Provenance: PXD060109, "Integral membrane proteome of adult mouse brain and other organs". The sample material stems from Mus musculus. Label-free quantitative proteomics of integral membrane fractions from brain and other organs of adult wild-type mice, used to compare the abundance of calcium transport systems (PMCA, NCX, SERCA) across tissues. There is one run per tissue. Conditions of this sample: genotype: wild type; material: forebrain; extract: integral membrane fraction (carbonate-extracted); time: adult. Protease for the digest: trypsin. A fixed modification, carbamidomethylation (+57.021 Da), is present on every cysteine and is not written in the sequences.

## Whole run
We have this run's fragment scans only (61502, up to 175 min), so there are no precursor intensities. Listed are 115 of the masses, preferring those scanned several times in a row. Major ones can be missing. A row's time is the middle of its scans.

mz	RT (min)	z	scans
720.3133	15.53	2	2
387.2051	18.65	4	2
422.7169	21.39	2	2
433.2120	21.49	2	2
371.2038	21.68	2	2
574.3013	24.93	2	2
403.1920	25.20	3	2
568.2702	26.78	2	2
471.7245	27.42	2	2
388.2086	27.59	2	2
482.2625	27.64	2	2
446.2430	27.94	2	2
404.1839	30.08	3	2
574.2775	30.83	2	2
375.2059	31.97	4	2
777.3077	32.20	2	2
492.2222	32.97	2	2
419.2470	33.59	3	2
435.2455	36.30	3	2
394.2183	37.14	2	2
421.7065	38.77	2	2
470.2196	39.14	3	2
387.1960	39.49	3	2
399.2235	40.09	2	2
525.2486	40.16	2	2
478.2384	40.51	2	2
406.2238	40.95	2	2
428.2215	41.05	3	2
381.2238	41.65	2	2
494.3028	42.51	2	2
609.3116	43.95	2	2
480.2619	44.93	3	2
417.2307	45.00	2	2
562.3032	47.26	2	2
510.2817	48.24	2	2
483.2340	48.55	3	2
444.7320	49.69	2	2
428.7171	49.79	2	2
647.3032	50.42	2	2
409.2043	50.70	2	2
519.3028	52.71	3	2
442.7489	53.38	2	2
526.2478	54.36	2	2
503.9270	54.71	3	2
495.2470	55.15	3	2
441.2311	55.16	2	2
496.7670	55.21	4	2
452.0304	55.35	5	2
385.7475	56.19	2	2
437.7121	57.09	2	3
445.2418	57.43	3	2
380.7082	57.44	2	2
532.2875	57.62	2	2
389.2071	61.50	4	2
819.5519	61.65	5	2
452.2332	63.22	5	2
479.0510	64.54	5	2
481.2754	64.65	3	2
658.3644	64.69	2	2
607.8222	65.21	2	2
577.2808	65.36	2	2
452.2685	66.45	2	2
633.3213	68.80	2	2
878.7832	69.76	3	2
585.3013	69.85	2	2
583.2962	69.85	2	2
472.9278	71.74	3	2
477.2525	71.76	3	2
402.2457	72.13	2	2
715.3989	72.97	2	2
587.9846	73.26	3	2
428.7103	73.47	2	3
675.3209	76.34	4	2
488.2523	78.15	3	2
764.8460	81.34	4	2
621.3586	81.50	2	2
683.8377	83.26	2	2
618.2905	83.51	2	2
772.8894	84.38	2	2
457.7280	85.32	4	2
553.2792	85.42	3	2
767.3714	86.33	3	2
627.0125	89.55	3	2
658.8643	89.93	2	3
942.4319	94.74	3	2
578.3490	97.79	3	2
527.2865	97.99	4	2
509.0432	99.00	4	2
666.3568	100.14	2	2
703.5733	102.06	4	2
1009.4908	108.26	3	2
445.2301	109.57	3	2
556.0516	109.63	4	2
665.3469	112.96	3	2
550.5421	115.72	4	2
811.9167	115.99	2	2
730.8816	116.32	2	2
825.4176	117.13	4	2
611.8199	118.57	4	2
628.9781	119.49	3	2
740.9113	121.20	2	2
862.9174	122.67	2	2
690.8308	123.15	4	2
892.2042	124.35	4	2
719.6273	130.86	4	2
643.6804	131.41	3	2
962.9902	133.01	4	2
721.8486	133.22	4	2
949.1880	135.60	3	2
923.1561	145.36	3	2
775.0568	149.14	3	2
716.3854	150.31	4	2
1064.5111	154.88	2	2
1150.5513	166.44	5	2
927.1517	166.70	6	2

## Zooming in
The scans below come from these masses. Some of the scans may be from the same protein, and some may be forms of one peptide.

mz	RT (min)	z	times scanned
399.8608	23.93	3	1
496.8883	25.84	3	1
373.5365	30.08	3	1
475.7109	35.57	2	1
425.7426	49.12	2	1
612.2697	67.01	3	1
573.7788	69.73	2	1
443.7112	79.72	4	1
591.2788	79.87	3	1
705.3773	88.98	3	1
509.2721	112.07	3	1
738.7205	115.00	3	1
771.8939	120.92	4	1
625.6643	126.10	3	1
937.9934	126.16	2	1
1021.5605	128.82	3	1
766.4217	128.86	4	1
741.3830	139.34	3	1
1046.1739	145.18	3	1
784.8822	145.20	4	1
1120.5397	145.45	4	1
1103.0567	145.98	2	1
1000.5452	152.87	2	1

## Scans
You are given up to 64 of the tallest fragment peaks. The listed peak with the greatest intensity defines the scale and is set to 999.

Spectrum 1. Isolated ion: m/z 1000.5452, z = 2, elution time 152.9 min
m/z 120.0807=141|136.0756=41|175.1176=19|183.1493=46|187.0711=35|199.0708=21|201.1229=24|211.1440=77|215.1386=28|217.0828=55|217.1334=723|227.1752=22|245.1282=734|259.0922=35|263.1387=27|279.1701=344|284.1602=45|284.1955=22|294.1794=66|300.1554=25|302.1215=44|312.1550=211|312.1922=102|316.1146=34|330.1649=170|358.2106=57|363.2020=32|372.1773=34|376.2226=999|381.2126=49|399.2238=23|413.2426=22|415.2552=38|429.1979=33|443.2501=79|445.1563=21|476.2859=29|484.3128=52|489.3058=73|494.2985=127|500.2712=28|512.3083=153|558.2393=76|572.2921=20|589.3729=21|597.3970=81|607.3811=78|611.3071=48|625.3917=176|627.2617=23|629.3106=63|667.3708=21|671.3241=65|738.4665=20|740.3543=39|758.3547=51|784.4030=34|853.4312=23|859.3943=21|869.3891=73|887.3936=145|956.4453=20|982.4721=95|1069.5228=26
Interpretation: DTLLGEEELPLTSLLPFL - 0.99
From: C2 calcium-dependent domain-containing protein 4C (C2cd4c, Q5HZI2)
Identified fragments:
279.17  y2
376.22  y3
489.31  y4
217.08  b2
330.16  b3
443.25  b4
500.27  b5
629.31  b6
758.35  b7
887.39  b8
358.21  y3-18
199.07  b2-18
312.16  b3-18
611.31  b6-18
869.39  b8-18
982.47  b9-18
415.26  a4
183.15  internal LP-28
187.07  internal GE
201.12  internal SL
211.14  internal LP
215.14  internal TL
217.13  internal PF-28
227.18  internal LL
245.13  internal PF
259.09  internal EE
284.20  internal LLG
294.18  internal PLT-18
300.16  internal LGE
312.19  internal PLT
316.11  internal GEE
372.18  internal EEL
399.22  internal PLTS
429.20  internal LGEE
445.16  internal GEEE
512.31  internal PLTSL
625.39  internal PLTSLL
120.08  imm F

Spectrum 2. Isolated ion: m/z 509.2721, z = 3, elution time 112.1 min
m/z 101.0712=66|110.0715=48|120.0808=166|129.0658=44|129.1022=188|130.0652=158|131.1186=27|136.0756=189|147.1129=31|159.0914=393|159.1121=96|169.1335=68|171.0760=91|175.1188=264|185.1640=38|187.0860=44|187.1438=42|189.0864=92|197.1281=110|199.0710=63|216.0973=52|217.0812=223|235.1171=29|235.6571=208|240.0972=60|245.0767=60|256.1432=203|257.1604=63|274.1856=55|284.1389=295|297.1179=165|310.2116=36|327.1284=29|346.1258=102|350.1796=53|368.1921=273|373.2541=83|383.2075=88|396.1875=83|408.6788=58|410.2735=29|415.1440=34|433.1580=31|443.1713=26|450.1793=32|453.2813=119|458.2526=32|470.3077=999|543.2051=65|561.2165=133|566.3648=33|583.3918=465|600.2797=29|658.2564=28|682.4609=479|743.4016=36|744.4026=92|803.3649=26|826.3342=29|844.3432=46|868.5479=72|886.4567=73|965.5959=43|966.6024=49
Interpretation: TDESQPWVLPVVR - 0.99
From: Aspartate aminotransferase, cytoplasmic (Got1, P05201)
Identified fragments:
175.12  y1
274.19  y2
373.25  y3
470.31  y4
235.66  y4^2
583.39  y5
682.46  y6
868.55  y7
965.60  y8
217.08  b2
346.13  b3
433.16  b4
561.22  b5
658.26  b6
844.34  b7
257.16  y2-17
453.28  y4-17
566.36  y5-17
199.07  b2-18
415.14  b4-18
543.21  b5-18
826.33  b7-18
189.09  a2
169.13  internal PV-28
197.13  internal PV
216.10  internal SQ
245.08  internal DE
256.14  internal PW-28
284.14  internal PW
310.21  internal VLP
383.21  internal PWV
101.07  imm Q
159.09  imm W
966.60  y8 iso1

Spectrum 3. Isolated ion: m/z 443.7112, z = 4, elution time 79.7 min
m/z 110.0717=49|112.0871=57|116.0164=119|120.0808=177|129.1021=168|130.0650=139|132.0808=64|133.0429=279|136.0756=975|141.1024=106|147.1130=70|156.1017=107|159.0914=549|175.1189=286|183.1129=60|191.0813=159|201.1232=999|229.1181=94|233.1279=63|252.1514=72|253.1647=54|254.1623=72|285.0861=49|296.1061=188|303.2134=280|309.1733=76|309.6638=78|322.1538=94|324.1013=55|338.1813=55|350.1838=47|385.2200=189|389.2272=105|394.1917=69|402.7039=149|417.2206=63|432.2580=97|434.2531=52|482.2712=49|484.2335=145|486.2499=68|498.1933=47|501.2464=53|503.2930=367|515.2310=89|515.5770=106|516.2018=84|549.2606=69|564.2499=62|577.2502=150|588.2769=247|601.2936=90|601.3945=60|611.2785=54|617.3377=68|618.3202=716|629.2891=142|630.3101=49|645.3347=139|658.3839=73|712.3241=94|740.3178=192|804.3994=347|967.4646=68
Interpretation: DIRPYCYWDAEKR - 0.99
From: Aspartate aminotransferase, cytoplasmic (Got1, P05201)
Identified fragments:
175.12  y1
303.21  y2
432.26  y3
503.29  y4
252.15  y4^2
618.32  y5
309.66  y5^2
804.40  y6
402.70  y6^2
967.46  y7
484.23  y7^2
564.25  y8^2
229.12  b2
385.22  b3
482.27  b4
645.33  b5
601.29  y5-17
394.19  y6-17^2
233.13  b4-17^2
201.12  a2
617.34  a5
254.16  internal RP
296.11  internal YC-28
324.10  internal YC
112.09  imm R-17
133.04  imm C(cam)
136.08  imm Y
159.09  imm W

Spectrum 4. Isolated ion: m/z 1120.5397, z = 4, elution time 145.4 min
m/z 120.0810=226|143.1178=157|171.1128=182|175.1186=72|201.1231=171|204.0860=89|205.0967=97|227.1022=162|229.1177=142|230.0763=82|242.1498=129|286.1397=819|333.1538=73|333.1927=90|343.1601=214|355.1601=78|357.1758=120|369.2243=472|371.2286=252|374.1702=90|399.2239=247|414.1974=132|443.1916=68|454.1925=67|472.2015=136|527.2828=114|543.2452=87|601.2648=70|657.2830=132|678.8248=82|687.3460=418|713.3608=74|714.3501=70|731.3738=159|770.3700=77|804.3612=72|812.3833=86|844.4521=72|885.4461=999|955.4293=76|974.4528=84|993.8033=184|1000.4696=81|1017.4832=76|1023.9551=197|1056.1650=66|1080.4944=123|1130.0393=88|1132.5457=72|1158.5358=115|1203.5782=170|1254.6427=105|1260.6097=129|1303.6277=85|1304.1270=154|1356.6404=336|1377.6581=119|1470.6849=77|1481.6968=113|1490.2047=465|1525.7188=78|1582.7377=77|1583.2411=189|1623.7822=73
Interpretation: GLDLQGFLNDLENAPEFSIFVLHACAHNPTGTDPTPEQWK - 0.99
From: Aspartate aminotransferase, cytoplasmic (Got1, P05201)
Identified fragments:
333.19  y2
687.35  y5
885.45  y7
1000.47  y8
1158.54  y10
1356.64  y12
678.82  y12^2
1470.68  y13
955.43  y17^2
1023.96  y18^2
1080.49  y19^2
1130.04  y20^2
1203.58  y21^2
1303.63  y23^2
1490.20  y26^2
993.80  y26^3
1525.72  y27^2
1017.48  y27^3
1582.74  y28^2
171.11  b2
286.14  b3
399.22  b4
527.28  b5
731.37  b7
844.45  b8
1481.70  y26-17^2
713.36  b7-18
714.35  b7-17
143.12  a2
371.23  a4
201.12  internal SI
205.10  internal GF
227.10  internal PE
229.12  internal LD
230.08  internal ND
242.15  internal LQ
333.15  internal QGF
343.16  internal LND
355.16  internal PEQ
357.18  internal DLQ
374.17  internal PEF
414.20  internal DLQG
472.20  internal NDLE
120.08  imm F
1304.13  y23^2 iso1
1583.24  y28^2 iso1

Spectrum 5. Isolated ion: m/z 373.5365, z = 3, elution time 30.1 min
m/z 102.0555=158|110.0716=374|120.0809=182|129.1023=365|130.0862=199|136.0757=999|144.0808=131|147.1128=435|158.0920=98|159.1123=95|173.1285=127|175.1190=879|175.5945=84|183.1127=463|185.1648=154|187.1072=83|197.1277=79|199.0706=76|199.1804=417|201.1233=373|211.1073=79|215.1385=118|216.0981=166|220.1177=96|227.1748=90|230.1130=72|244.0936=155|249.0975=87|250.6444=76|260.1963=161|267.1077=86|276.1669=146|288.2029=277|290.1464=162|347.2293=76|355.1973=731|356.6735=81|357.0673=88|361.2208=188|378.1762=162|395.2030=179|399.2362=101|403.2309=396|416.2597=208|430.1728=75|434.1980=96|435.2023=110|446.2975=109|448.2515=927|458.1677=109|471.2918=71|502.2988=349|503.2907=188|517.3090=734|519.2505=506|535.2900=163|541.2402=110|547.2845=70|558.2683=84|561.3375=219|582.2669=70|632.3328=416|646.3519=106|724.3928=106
Interpretation: KEHYLSSVR - 0.99
From: Plexin-A1 (Plxna1, P70206)
Identified fragments:
175.12  y1
361.22  y3
448.25  y4
561.34  y5
724.39  y6
395.20  b3
558.27  b4
158.09  y1-17
378.18  b3-17
541.24  b4-17
430.17  internal EHY
102.06  imm E
110.07  imm H
136.08  imm Y

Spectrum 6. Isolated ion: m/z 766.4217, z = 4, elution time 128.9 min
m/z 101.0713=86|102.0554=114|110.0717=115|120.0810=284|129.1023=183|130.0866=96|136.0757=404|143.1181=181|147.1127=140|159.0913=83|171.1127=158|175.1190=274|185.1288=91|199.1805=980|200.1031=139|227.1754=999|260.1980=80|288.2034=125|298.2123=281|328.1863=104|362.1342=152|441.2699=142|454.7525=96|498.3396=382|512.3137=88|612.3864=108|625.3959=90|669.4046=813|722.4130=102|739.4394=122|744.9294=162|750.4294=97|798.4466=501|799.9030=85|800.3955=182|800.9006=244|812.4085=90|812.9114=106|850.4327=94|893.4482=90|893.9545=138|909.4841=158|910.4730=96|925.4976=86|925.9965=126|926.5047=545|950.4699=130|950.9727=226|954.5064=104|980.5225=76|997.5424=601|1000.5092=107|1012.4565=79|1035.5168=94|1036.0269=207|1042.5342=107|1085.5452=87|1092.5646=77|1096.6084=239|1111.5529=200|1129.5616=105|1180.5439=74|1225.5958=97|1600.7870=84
Interpretation: ILVDLANPSGRPALAYESVVAQEGNPILR - 0.99
From: Plexin-A1 (Plxna1, P70206)
Identified fragments:
175.12  y1
288.20  y2
498.34  y4
612.39  y5
669.40  y6
798.45  y7
926.50  y8
997.54  y9
1096.61  y10
227.18  b2
441.27  b4
625.40  b6
739.44  b7
744.93  b15^2
909.48  y8-17
454.75  y8-18^2
722.41  b7-17
925.50  b18-18^2
199.18  a2
143.12  internal VA-28
171.11  internal VA
185.13  internal LA
200.10  internal AQ
328.19  internal LVD
101.07  imm Q
102.06  imm E
136.08  imm Y
926.00  b18-18^2 iso1

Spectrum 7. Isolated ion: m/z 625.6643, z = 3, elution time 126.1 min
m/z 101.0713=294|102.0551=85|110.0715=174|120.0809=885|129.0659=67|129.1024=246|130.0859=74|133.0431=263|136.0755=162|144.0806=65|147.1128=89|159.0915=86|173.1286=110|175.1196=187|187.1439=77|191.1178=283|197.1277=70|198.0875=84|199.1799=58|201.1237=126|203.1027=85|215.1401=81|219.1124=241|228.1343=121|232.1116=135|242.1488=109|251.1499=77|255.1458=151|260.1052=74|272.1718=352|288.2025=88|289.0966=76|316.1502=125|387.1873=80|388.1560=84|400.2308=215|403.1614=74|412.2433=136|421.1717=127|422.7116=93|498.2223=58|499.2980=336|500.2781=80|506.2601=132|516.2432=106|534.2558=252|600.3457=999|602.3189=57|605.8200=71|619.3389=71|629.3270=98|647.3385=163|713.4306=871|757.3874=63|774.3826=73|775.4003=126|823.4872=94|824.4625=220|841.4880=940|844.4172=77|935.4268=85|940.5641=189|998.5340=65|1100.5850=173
Interpretation: FASDLLQCVQLTVQPR - 0.99
From: Plexin-A1 (Plxna1, P70206)
Identified fragments:
175.12  y1
272.17  y2
400.23  y3
499.30  y4
600.35  y5
713.43  y6
841.49  y7
940.56  y8
1100.59  y9
219.11  b2
421.17  b4
534.26  b5
647.34  b6
775.40  b7
935.43  b8
255.15  y2-17
824.46  y7-17
412.24  y7-18^2
605.82  y10-18^2
403.16  b4-18
516.24  b5-18
629.33  b6-18
757.39  b7-18
191.12  a2
506.26  a5
173.13  internal TV-28
187.14  internal LT-28
197.13  internal LT-18
201.12  internal TV
215.14  internal LT
228.13  internal VQ
232.11  internal CV-28
242.15  internal LQ
260.11  internal CV
289.10  internal QC
316.15  internal SDL
387.19  internal ASDL
101.07  imm Q
120.08  imm F
133.04  imm C(cam)

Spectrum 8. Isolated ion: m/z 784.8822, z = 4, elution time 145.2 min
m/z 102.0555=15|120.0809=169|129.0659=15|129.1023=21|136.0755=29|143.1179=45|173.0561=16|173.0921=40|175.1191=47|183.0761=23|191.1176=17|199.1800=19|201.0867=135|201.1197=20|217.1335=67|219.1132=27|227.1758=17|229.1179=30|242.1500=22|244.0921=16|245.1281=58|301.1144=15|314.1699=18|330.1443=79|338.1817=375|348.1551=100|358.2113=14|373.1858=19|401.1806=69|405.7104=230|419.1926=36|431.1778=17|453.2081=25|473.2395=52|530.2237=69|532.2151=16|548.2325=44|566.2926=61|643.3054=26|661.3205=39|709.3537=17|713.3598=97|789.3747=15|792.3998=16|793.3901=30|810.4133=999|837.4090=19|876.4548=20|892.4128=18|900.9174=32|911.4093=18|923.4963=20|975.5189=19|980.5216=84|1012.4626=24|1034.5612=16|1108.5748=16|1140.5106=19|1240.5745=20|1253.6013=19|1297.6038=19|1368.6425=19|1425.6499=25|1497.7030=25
Interpretation: EAFAELQTDIHELTSDLDGAGIPFLDYR - 0.99
From: Plexin-A1 (Plxna1, P70206) (or a close relative)
Identified fragments:
175.12  y1
338.18  y2
453.21  y3
566.29  y4
713.36  y5
810.41  y6
405.71  y6^2
923.50  y7
980.52  y8
1108.57  y10
201.09  b2
348.16  b3
419.19  b4
548.23  b5
661.32  b6
789.37  b7
900.92  b16^2
792.40  y6-18
793.39  y6-17
183.08  b2-18
330.14  b3-18
401.18  b4-18
530.22  b5-18
643.31  b6-18
102.06  a1
173.09  a2
129.07  internal GA
173.06  internal DG
191.12  internal AF-28
217.13  internal PF-28
219.11  internal AF
229.12  internal DI
242.15  internal LQ
244.09  internal DGA
245.13  internal PF
301.11  internal DGAG
314.17  internal AEL
358.21  internal IPF
431.18  internal SDLD
473.24  internal PFLD
120.08  imm F
136.08  imm Y

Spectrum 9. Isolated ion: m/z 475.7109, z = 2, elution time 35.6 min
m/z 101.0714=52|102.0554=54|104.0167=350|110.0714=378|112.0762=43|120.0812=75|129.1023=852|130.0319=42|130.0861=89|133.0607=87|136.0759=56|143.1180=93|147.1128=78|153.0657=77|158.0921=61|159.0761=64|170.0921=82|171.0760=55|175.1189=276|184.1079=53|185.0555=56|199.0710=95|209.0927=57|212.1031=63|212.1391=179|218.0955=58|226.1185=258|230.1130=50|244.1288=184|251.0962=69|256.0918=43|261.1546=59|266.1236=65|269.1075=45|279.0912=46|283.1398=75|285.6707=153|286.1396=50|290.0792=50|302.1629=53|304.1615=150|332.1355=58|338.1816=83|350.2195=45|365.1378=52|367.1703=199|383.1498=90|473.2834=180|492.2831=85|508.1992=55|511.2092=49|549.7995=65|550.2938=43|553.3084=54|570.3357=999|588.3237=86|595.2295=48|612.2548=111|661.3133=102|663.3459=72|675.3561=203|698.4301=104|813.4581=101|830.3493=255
Interpretation: DCSLHYR - 0.90
From: Plexin-A1 (Plxna1, P70206)
Identified fragments:
175.12  y1
338.18  y2
588.32  y4
675.36  y5
158.09  y1-17
595.23  b5-18
110.07  imm H
136.08  imm Y

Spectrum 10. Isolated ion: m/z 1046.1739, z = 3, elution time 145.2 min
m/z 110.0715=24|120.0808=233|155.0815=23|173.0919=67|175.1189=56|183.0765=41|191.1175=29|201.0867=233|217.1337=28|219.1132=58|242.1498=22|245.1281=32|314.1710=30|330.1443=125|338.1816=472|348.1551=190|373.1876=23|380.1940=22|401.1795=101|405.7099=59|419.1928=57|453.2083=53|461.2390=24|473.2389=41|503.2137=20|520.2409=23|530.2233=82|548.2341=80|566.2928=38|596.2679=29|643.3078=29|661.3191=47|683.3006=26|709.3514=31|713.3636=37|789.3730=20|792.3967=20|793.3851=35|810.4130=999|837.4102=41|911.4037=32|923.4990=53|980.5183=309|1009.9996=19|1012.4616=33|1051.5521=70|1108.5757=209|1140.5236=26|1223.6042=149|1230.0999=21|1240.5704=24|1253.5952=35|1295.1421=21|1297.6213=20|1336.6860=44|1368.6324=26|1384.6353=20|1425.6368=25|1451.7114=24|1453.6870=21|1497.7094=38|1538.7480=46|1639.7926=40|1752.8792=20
Same neutral mass as scan 8, in a different charge state and at about the same time. Recurring here: scan 8's y3, y4, y5, y6, y6^2, y7, y8 and y10.
Interpretation: EAFAELQTDIHELTSDLDGAGIPFLDYR - 0.99
From: Plexin-A1 (Plxna1, P70206) (or a close relative)
Identified fragments:
175.12  y1
338.18  y2
453.21  y3
566.29  y4
713.36  y5
810.41  y6
405.71  y6^2
923.50  y7
980.52  y8
1051.55  y9
1108.58  y10
1223.60  y11
1336.69  y12
1451.71  y13
1538.75  y14
1639.79  y15
1752.88  y16
1010.00  y18^2
1295.14  y23^2
201.09  b2
348.16  b3
419.19  b4
548.23  b5
661.32  b6
789.37  b7
1384.64  b12
1497.71  b13
792.40  y6-18
793.39  y6-17
183.08  b2-18
330.14  b3-18
401.18  b4-18
530.22  b5-18
643.31  b6-18
173.09  a2
520.24  a5
191.12  internal AF-28
217.13  internal PF-28
219.11  internal AF
242.15  internal LQ
245.13  internal PF
314.17  internal AEL
380.19  internal IHE
461.24  internal FAEL
473.24  internal PFLD
110.07  imm H
120.08  imm F

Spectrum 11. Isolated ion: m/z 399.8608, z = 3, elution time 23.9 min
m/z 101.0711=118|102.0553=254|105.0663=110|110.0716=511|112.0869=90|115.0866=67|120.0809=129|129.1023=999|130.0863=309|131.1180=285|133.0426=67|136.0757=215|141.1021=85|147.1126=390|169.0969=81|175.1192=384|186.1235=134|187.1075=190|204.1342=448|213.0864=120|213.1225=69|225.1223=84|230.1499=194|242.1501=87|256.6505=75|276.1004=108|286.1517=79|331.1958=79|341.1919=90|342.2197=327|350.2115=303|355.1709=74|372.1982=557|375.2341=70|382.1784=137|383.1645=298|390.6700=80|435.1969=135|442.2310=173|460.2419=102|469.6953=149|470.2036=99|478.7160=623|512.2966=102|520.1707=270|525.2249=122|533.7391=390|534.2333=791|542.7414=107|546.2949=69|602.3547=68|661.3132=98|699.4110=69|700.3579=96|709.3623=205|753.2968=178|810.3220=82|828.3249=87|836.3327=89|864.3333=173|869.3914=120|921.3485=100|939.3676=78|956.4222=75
Interpretation: IQSCYRGEGK - 0.99
From: Plexin-A1 (Plxna1, P70206)
Identified fragments:
147.11  y1
204.13  y2
546.29  y5
709.36  y6
869.39  y7
435.20  y7^2
956.42  y8
478.72  y8^2
542.74  y9^2
242.15  b2
129.10  y1-18
130.09  y1-17
186.12  y2-18
187.11  y2-17
470.20  y8-17^2
533.74  y9-18^2
534.23  y9-17^2
225.12  b2-17
101.07  imm Q
102.06  imm E
112.09  imm R-17
133.04  imm C(cam)
136.08  imm Y

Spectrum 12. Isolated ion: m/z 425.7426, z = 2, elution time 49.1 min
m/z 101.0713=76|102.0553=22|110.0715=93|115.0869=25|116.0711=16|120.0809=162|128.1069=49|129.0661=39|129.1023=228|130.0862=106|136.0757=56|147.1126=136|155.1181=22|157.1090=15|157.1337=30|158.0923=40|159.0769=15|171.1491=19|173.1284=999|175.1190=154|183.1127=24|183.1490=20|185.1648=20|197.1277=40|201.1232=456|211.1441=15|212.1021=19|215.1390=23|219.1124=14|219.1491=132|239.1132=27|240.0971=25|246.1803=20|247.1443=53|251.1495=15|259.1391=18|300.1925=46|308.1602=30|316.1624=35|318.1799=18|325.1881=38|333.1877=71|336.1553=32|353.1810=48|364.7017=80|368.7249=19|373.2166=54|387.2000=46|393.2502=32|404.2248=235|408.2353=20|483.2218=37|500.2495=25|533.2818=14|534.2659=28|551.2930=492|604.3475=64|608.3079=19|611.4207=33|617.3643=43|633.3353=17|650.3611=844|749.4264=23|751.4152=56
Interpretation: TVVFAGTR - 0.99
From: Plexin-A1 (Plxna1, P70206)
Identified fragments:
175.12  y1
333.19  y3
404.22  y4
551.29  y5
650.36  y6
749.43  y7
201.12  b2
300.19  b3
157.11  y1-18
158.09  y1-17
259.14  y2-17
316.16  y3-17
387.20  y4-17
533.28  y5-18
534.27  y5-17
633.34  y6-17
183.11  b2-18
173.13  a2
101.07  internal AG-28
129.07  internal AG
159.08  internal GT
219.11  internal FA
219.15  internal VF-28
247.14  internal VF
318.18  internal VFA
120.08  imm F

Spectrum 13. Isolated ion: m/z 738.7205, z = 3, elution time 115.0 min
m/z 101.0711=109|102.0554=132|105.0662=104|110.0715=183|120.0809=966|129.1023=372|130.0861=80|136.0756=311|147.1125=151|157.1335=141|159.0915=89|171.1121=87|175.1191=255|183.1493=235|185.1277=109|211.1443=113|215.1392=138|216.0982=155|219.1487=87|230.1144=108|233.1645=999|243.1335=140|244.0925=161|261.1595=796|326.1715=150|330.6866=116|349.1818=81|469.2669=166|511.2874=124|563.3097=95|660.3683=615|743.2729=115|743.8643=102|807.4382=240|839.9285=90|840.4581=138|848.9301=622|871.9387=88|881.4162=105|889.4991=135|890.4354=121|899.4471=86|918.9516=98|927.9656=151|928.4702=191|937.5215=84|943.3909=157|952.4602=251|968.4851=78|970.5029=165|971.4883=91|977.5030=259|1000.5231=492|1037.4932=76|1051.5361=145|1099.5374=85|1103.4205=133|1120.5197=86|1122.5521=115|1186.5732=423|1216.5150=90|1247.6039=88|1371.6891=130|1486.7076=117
Interpretation: LFVGTPIDGKSEYFPTLSSR - 0.99
From: Plexin-A1 (Plxna1, P70206)
Identified fragments:
175.12  y1
349.18  y3
563.31  y5
660.37  y6
330.69  y6^2
807.44  y7
970.50  y8
1099.54  y9
1186.57  y10
1371.69  y12
1486.71  y13
743.86  y13^2
848.93  y15^2
899.45  y16^2
927.97  y17^2
977.50  y18^2
261.16  b2
839.93  y15-18^2
890.44  y16-18^2
918.95  y17-18^2
968.49  b18-17^2
233.16  a2
183.15  internal PI-28
211.14  internal PI
215.14  internal TL
326.17  internal PID
511.29  internal PIDGK
102.06  imm E
120.08  imm F
136.08  imm Y
928.47  y17^2 iso1

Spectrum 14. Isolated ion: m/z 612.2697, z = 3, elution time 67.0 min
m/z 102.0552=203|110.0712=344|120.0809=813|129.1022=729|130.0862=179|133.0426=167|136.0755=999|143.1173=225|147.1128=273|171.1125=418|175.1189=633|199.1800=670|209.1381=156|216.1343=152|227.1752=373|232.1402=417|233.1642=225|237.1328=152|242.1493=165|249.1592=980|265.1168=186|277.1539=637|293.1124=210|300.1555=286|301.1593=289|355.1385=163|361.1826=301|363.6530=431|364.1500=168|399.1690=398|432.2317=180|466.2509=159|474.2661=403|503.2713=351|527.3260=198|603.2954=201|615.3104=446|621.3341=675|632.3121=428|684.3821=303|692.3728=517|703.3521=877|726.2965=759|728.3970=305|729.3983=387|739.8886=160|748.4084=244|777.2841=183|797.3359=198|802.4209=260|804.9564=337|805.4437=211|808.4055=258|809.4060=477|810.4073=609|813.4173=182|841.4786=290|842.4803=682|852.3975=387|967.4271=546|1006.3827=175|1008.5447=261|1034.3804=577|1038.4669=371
Interpretation: HVCTNNAADCAFLEGR - 0.99
From: Plexin-A1 (Plxna1, P70206)
Identified fragments:
175.12  y1
232.14  y2
361.18  y3
474.27  y4
621.33  y5
692.37  y6
852.40  y7
967.43  y8
1038.47  y9
237.13  b2
726.30  b6
363.65  b6^2
797.34  b7
399.17  b7^2
355.14  b6-17^2
209.14  a2
300.16  internal LEG
102.06  imm E
110.07  imm H
120.08  imm F
133.04  imm C(cam)

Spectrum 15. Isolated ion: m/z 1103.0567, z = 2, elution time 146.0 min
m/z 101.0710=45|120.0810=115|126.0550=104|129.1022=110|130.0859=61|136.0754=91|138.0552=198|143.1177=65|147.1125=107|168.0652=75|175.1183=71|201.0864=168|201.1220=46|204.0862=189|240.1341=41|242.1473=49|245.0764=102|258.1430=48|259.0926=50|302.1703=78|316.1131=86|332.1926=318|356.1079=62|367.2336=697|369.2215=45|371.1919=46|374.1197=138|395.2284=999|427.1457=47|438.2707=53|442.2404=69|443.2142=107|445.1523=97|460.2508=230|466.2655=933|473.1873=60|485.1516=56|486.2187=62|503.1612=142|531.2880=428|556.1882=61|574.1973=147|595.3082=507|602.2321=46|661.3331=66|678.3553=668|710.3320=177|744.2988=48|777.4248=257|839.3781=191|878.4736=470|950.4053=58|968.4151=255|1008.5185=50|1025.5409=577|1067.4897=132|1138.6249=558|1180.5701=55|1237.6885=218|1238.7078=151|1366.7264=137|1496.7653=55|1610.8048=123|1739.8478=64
Interpretation: (-17.03)-QLGLAEDEEVLFTVFAQGQK - 0.99
From: Plexin-A1 (Plxna1, P70206)
Identified fragments:
147.11  y1
332.19  y3
460.25  y4
531.29  y5
678.36  y6
777.42  y7
878.47  y8
1025.54  y9
1138.62  y10
1237.69  y11
1366.73  y12
1610.80  y14
1739.85  y15
395.23  b4
466.27  b5
595.31  b6
710.33  b7
839.38  b8
968.42  b9
1067.49  b10
1180.57  b11
129.10  y1-18
130.09  y1-17
258.14  y2-17
442.24  y4-18
661.33  y6-17
1008.52  y9-17
950.41  b9-18
367.23  a4
438.27  a5
201.09  internal AE
201.12  internal TV
242.15  internal GLA
245.08  internal ED
259.09  internal EE
316.11  internal AED
356.11  internal EDE-18
371.19  internal GLAE
374.12  internal EDE
473.19  internal DEEV
503.16  internal EDEE
101.07  imm Q
120.08  imm F

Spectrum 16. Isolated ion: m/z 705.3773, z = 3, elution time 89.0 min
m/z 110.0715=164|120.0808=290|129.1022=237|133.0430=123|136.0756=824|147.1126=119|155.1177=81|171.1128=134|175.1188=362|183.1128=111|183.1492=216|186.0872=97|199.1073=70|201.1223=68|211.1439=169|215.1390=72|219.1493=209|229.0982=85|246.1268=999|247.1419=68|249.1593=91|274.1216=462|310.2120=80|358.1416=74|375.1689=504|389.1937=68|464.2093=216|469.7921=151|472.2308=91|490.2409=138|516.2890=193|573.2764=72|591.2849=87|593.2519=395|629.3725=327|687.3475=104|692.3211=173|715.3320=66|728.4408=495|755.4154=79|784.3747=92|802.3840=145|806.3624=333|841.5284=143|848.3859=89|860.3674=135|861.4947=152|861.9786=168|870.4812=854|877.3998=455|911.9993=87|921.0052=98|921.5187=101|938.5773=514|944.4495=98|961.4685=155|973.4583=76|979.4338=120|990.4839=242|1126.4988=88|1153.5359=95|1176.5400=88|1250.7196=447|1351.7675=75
Interpretation: CLTPPGHTPGSAPIVININR - 0.99
From: Plexin-A1 (Plxna1, P70206)
Identified fragments:
175.12  y1
516.29  y4
629.37  y5
728.44  y6
841.53  y7
938.58  y8
469.79  y8^2
1250.72  y12
1351.77  y13
870.48  y17^2
921.01  y18^2
274.12  b2
375.17  b3
1176.54  b12
912.00  y18-18^2
133.04  a1
246.13  a2
171.11  internal TP-28
183.15  internal PI-28
199.11  internal TP
211.14  internal PI
215.14  internal LT
310.21  internal PIV
389.19  internal PPGH
490.24  internal PPGHT
110.07  imm H
Probably co-isolated: FVSQTNGNLYIANVESSDR, charge 3, m/z 705.34; its peaks: b2 247.14, y4 464.21, y5 593.25, y6 692.32, y7 806.36, b8 848.39, y8 877.40, b9 961.47, y9 990.48

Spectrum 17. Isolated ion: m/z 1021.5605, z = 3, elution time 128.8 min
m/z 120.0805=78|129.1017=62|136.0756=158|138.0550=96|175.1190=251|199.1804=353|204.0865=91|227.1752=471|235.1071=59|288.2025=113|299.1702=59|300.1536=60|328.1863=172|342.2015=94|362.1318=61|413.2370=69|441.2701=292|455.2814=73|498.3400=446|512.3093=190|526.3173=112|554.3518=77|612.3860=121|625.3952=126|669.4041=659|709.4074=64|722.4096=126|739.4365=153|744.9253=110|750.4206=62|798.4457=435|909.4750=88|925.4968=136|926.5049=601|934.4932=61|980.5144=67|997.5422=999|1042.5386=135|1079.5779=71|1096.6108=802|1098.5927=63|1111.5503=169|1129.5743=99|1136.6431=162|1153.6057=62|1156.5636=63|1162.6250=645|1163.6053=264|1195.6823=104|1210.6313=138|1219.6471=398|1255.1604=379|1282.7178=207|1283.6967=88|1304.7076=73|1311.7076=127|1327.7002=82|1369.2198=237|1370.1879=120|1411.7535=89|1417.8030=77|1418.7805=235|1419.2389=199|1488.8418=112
Same neutral mass as scan 6, at another charge and at about the same time. Shared peaks include scan 6's y2, y4, y5, y6, y7, y8, y9 and y10.
Interpretation: ILVDLANPSGRPALAYESVVAQEGNPILR - 0.99
From: Plexin-A1 (Plxna1, P70206)
Identified fragments:
175.12  y1
288.20  y2
498.34  y4
612.39  y5
669.40  y6
798.45  y7
926.50  y8
997.54  y9
1096.61  y10
1195.68  y11
1282.72  y12
1411.75  y13
1162.63  y22^2
1219.65  y23^2
1255.16  y24^2
1311.71  y25^2
1369.22  y26^2
227.18  b2
441.27  b4
554.35  b5
625.40  b6
739.44  b7
1136.64  b11
1417.80  b14
709.41  b14^2
1488.84  b15
744.93  b15^2
934.49  b18^2
909.48  y8-17
980.51  y9-17
1079.58  y10-17
1153.61  y22-18^2
1210.63  y23-18^2
722.41  b7-17
925.50  b18-18^2
199.18  a2
235.11  internal AY
299.17  internal LAN
300.15  internal DLA
328.19  internal LVD
136.08  imm Y

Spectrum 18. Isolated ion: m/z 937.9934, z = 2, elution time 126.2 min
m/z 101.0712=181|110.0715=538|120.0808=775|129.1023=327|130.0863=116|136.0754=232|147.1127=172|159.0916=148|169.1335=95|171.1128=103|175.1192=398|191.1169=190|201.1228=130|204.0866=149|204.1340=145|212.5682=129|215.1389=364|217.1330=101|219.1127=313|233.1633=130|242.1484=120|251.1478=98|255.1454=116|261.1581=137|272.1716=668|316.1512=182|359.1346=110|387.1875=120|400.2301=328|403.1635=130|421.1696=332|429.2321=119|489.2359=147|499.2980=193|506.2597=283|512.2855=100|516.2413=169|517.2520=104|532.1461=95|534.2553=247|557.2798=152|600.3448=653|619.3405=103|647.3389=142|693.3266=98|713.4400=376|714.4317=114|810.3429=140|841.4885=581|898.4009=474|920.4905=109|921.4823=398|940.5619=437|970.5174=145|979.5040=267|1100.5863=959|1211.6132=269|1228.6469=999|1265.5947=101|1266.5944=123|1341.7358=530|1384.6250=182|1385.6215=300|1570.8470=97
The same neutral mass as scan 7, at another charge and at about the same time. Recurring here: that scan's y1, y2, y3, y4, y5, y7, y8 and y9.
Interpretation: FASDLLQCVQLTVQPR - 0.99
From: Plexin-A1 (Plxna1, P70206)
Identified fragments:
175.12  y1
272.17  y2
400.23  y3
499.30  y4
600.34  y5
841.49  y7
940.56  y8
1100.59  y9
1228.65  y10
1341.74  y11
219.11  b2
421.17  b4
534.26  b5
647.34  b6
255.15  y2-17
1211.61  y10-17
403.16  b4-18
516.24  b5-18
191.12  a2
506.26  a5
619.34  a6
201.12  internal TV
215.14  internal LT
242.15  internal LQ
316.15  internal SDL
387.19  internal ASDL
429.23  internal SDLL
101.07  imm Q
120.08  imm F

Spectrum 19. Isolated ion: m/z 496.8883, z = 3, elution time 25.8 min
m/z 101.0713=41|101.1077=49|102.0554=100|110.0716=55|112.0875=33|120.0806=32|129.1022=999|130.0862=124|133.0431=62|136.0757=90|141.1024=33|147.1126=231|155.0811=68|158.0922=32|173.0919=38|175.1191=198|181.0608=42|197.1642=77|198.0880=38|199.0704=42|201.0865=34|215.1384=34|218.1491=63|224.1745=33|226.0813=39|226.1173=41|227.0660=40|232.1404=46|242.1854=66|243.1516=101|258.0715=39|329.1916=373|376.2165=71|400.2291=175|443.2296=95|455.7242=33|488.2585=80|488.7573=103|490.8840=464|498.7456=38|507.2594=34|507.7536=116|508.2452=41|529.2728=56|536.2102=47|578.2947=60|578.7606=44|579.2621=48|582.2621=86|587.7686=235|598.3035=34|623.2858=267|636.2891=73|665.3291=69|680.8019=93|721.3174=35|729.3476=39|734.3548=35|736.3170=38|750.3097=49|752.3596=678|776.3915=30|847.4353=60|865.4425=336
Interpretation: QDACERAEEPQR - 0.99
From: Plexin-A1 (Plxna1, P70206)
Identified fragments:
175.12  y1
400.23  y3
529.27  y4
729.35  y6
443.23  y7^2
507.75  y8^2
587.77  y9^2
623.29  y10^2
680.80  y11^2
158.09  y1-17
498.75  y8-18^2
578.76  y9-18^2
579.26  y9-17^2
226.08  b2-18
227.07  b2-17
536.21  b9-18^2
101.07  a1
490.88  precursor-18^3
102.06  imm E
112.09  imm R-17
133.04  imm C(cam)
Probably co-isolated: KLSSAMSAAK, charge 2, m/z 497.27; its peaks: y1 147.11, y2 218.15, b2 242.19, y4 376.22, y5 507.26, y6 578.29, y7 665.33, y8 752.36, b9 847.44, y9 865.44

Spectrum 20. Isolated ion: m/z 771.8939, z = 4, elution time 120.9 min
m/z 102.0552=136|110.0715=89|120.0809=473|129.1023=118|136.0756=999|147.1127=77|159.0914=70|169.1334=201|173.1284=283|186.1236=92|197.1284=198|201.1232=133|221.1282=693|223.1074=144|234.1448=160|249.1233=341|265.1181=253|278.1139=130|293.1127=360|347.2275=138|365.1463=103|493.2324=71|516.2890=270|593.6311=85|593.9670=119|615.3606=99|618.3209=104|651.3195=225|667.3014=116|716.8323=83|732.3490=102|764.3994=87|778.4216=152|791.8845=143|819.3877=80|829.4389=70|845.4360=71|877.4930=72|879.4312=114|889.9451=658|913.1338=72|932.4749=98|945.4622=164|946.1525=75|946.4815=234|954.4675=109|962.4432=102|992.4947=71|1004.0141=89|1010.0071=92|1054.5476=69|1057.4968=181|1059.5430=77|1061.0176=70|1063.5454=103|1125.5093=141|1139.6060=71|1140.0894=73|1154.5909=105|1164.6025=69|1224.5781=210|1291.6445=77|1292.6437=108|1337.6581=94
Interpretation: TFVASDWGLTHLVVHEQTGEVYVGAVNR - 0.90
From: Plexin-A1 (Plxna1, P70206)
Identified fragments:
516.29  y5
615.36  y6
778.42  y7
877.49  y8
1063.55  y10
1164.60  y11
1292.64  y12
1004.01  y18^2
1054.55  y19^2
1139.61  y21^2
913.13  y25^3
946.15  y26^3
249.12  b2
221.13  a2
102.06  imm E
110.07  imm H
120.08  imm F
136.08  imm Y
159.09  imm W
946.48  y26^3 iso1
Probably co-isolated: YEISPDKEYVLFSYNVEPVYQHSHTGYYVLSK, charge 5, m/z 771.78; its peaks: y1 147.11, y2 234.14, b2 293.11, y3 347.23, b4 493.23, b8 962.44, b9 1125.51, y10 1154.59, b10 1224.58, y11 1291.64, b11 1337.66

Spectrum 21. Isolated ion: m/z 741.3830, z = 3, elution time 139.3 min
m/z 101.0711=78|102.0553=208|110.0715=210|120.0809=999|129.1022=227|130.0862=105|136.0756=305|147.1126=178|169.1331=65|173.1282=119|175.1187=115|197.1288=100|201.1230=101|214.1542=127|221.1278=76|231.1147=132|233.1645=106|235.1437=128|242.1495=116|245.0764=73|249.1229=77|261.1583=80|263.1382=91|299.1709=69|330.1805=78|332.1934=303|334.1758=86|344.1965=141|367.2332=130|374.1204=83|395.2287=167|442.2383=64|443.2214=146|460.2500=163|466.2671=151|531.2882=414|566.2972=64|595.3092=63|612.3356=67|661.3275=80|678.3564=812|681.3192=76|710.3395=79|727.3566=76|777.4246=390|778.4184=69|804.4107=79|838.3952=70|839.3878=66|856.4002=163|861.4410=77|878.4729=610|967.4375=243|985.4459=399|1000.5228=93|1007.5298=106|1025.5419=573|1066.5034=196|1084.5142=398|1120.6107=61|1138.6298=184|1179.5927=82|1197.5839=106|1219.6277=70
Compared with scan 15, this peptide measures about 17.03 Da heavier. Shared peaks include that scan's y3, y4, y5, y6, y7, y8, y9 and y10. Moved by the same mass: scan 15's b6 to 612.34, b7 to 727.36, b8 to 856.40, b9 to 985.45, b10 to 1084.51.
Interpretation: QLGLAEDEEVLFTVFAQGQK - 0.99
From: Plexin-A1 (Plxna1, P70206)
Identified fragments:
147.11  y1
332.19  y3
460.25  y4
531.29  y5
678.36  y6
777.42  y7
878.47  y8
1025.54  y9
1138.63  y10
242.15  b2
299.17  b3
612.34  b6
727.36  b7
856.40  b8
985.45  b9
1084.51  b10
129.10  y1-18
130.09  y1-17
442.24  y4-18
443.22  y4-17
661.33  y6-17
861.44  y8-17
1007.53  y9-18
1120.61  y10-18
395.23  b4-17
466.27  b5-17
595.31  b6-17
710.34  b7-17
838.40  b8-18
967.44  b9-18
1066.50  b10-18
1179.59  b11-18
101.07  a1
214.15  a2
173.13  internal TV-28
201.12  internal TV
221.13  internal FT-28
231.11  internal FT-18
233.16  internal LF-28
245.08  internal ED
249.12  internal FT
261.16  internal LF
374.12  internal EDE
102.06  imm E
120.08  imm F

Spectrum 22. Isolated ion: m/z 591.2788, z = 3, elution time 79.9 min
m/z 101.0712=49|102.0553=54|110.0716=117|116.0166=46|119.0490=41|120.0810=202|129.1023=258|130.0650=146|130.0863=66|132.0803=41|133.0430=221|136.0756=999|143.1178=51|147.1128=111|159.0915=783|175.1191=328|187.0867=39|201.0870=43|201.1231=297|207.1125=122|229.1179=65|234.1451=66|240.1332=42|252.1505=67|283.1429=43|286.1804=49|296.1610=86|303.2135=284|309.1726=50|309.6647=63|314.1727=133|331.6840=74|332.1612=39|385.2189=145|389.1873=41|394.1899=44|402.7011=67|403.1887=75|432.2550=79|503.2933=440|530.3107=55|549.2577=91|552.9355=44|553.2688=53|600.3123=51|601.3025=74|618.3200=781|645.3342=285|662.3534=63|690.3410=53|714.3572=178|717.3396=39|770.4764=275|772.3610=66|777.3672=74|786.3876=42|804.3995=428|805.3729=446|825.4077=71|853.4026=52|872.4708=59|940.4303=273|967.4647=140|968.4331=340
The same neutral mass as scan 3, at another charge and at about the same time. Recurring here: scan 3's y3, y4, y4^2, y5, y5^2, y6, y6^2 and y7.
Interpretation: DIRPYCYWDAEKR - 0.99
From: Aspartate aminotransferase, cytoplasmic (Got1, P05201)
Identified fragments:
175.12  y1
303.21  y2
432.26  y3
503.29  y4
252.15  y4^2
618.32  y5
309.66  y5^2
804.40  y6
402.70  y6^2
967.46  y7
772.36  y11^2
552.94  y12^3
229.12  b2
385.22  b3
645.33  b5
805.37  b6
403.19  b6^2
968.43  b7
600.31  y5-18
786.39  y6-18
394.19  y6-17^2
201.12  a2
777.37  a6
940.43  a7
201.09  internal AE
530.31  internal IRPY
102.06  imm E
133.04  imm C(cam)
136.08  imm Y
159.09  imm W
553.27  y12^3 iso1

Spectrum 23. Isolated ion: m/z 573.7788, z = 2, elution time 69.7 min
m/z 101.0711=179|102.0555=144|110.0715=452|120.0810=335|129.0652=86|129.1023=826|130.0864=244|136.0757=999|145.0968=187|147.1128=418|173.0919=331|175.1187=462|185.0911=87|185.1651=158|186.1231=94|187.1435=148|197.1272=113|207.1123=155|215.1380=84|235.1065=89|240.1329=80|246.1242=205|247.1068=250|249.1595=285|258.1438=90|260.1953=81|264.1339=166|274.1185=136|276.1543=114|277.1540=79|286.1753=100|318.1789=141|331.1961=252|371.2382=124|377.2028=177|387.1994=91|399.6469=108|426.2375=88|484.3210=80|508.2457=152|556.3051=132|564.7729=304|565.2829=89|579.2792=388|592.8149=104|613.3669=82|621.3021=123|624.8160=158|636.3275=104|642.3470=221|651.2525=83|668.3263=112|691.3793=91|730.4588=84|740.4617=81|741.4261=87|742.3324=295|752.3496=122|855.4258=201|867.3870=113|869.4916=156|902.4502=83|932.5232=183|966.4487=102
Interpretation: QYLYAMTEK - 0.99
From: Plexin-A1 (Plxna1, P70206)
Identified fragments:
147.11  y1
276.15  y2
377.20  y3
508.25  y4
579.28  y5
855.43  y7
129.10  y1-18
130.09  y1-17
258.14  y2-18
274.12  b2-18
387.20  b3-18
621.30  b5-18
752.35  b6-18
101.07  a1
264.13  a2
564.77  precursor-18^2
102.06  imm E
136.08  imm Y

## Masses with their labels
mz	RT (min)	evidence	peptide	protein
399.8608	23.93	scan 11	IQSCYRGEGK	Plxna1
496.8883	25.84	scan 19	QDACERAEEPQR	Plxna1
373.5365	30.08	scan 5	KEHYLSSVR	Plxna1
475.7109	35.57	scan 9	DCSLHYR	Plxna1
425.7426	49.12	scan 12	TVVFAGTR	Plxna1
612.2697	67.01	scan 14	HVCTNNAADCAFLEGR	Plxna1
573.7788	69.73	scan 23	QYLYAMTEK	Plxna1
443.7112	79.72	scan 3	DIRPYCYWDAEKR	Got1
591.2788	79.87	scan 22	DIRPYCYWDAEKR	Got1
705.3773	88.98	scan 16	CLTPPGHTPGSAPIVININR	Plxna1
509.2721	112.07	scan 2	TDESQPWVLPVVR	Got1
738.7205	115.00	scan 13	LFVGTPIDGKSEYFPTLSSR	Plxna1
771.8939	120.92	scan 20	TFVASDWGLTHLVVHEQTGEVYVGAVNR	Plxna1
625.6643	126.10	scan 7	FASDLLQCVQLTVQPR	Plxna1
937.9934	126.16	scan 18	FASDLLQCVQLTVQPR	Plxna1
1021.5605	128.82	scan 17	ILVDLANPSGRPALAYESVVAQEGNPILR	Plxna1
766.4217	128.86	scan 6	ILVDLANPSGRPALAYESVVAQEGNPILR	Plxna1
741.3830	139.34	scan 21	QLGLAEDEEVLFTVFAQGQK	Plxna1
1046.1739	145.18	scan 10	EAFAELQTDIHELTSDLDGAGIPFLDYR	Plxna1 (or a close relative)
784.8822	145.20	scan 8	EAFAELQTDIHELTSDLDGAGIPFLDYR	Plxna1 (or a close relative)
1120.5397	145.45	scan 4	GLDLQGFLNDLENAPEFSIFVLHACAHNPTGTDPTPEQWK	Got1
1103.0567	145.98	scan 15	(-17.03)-QLGLAEDEEVLFTVFAQGQK	Plxna1
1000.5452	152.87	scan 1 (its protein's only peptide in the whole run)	DTLLGEEELPLTSLLPFL	C2cd4c (rests on one peptide)

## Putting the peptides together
- Scans 2, 3, 4 and 22: 3 peptides of Aspartate aminotransferase, cytoplasmic (Got1, P05201). These scans cover residues 43-55 and 155-207 of its 413 residues.
- Scans 5, 6, 7, 8, 9, 10, 11, 12, 13, 14, 15, 16, 17, 18, 19, 20, 21 and 23: 14 peptides of Plexin-A1 (Plxna1, P70206). These scans cover residues 41-68, 154-162, 183-202, 325-344, 371-380, 444-451, 458-486, 495-503, 542-569, 682-697, 941-947, 1011-1030 and 1296-1323 of its 1894 residues. 1 of the peptides could also come from a close relative.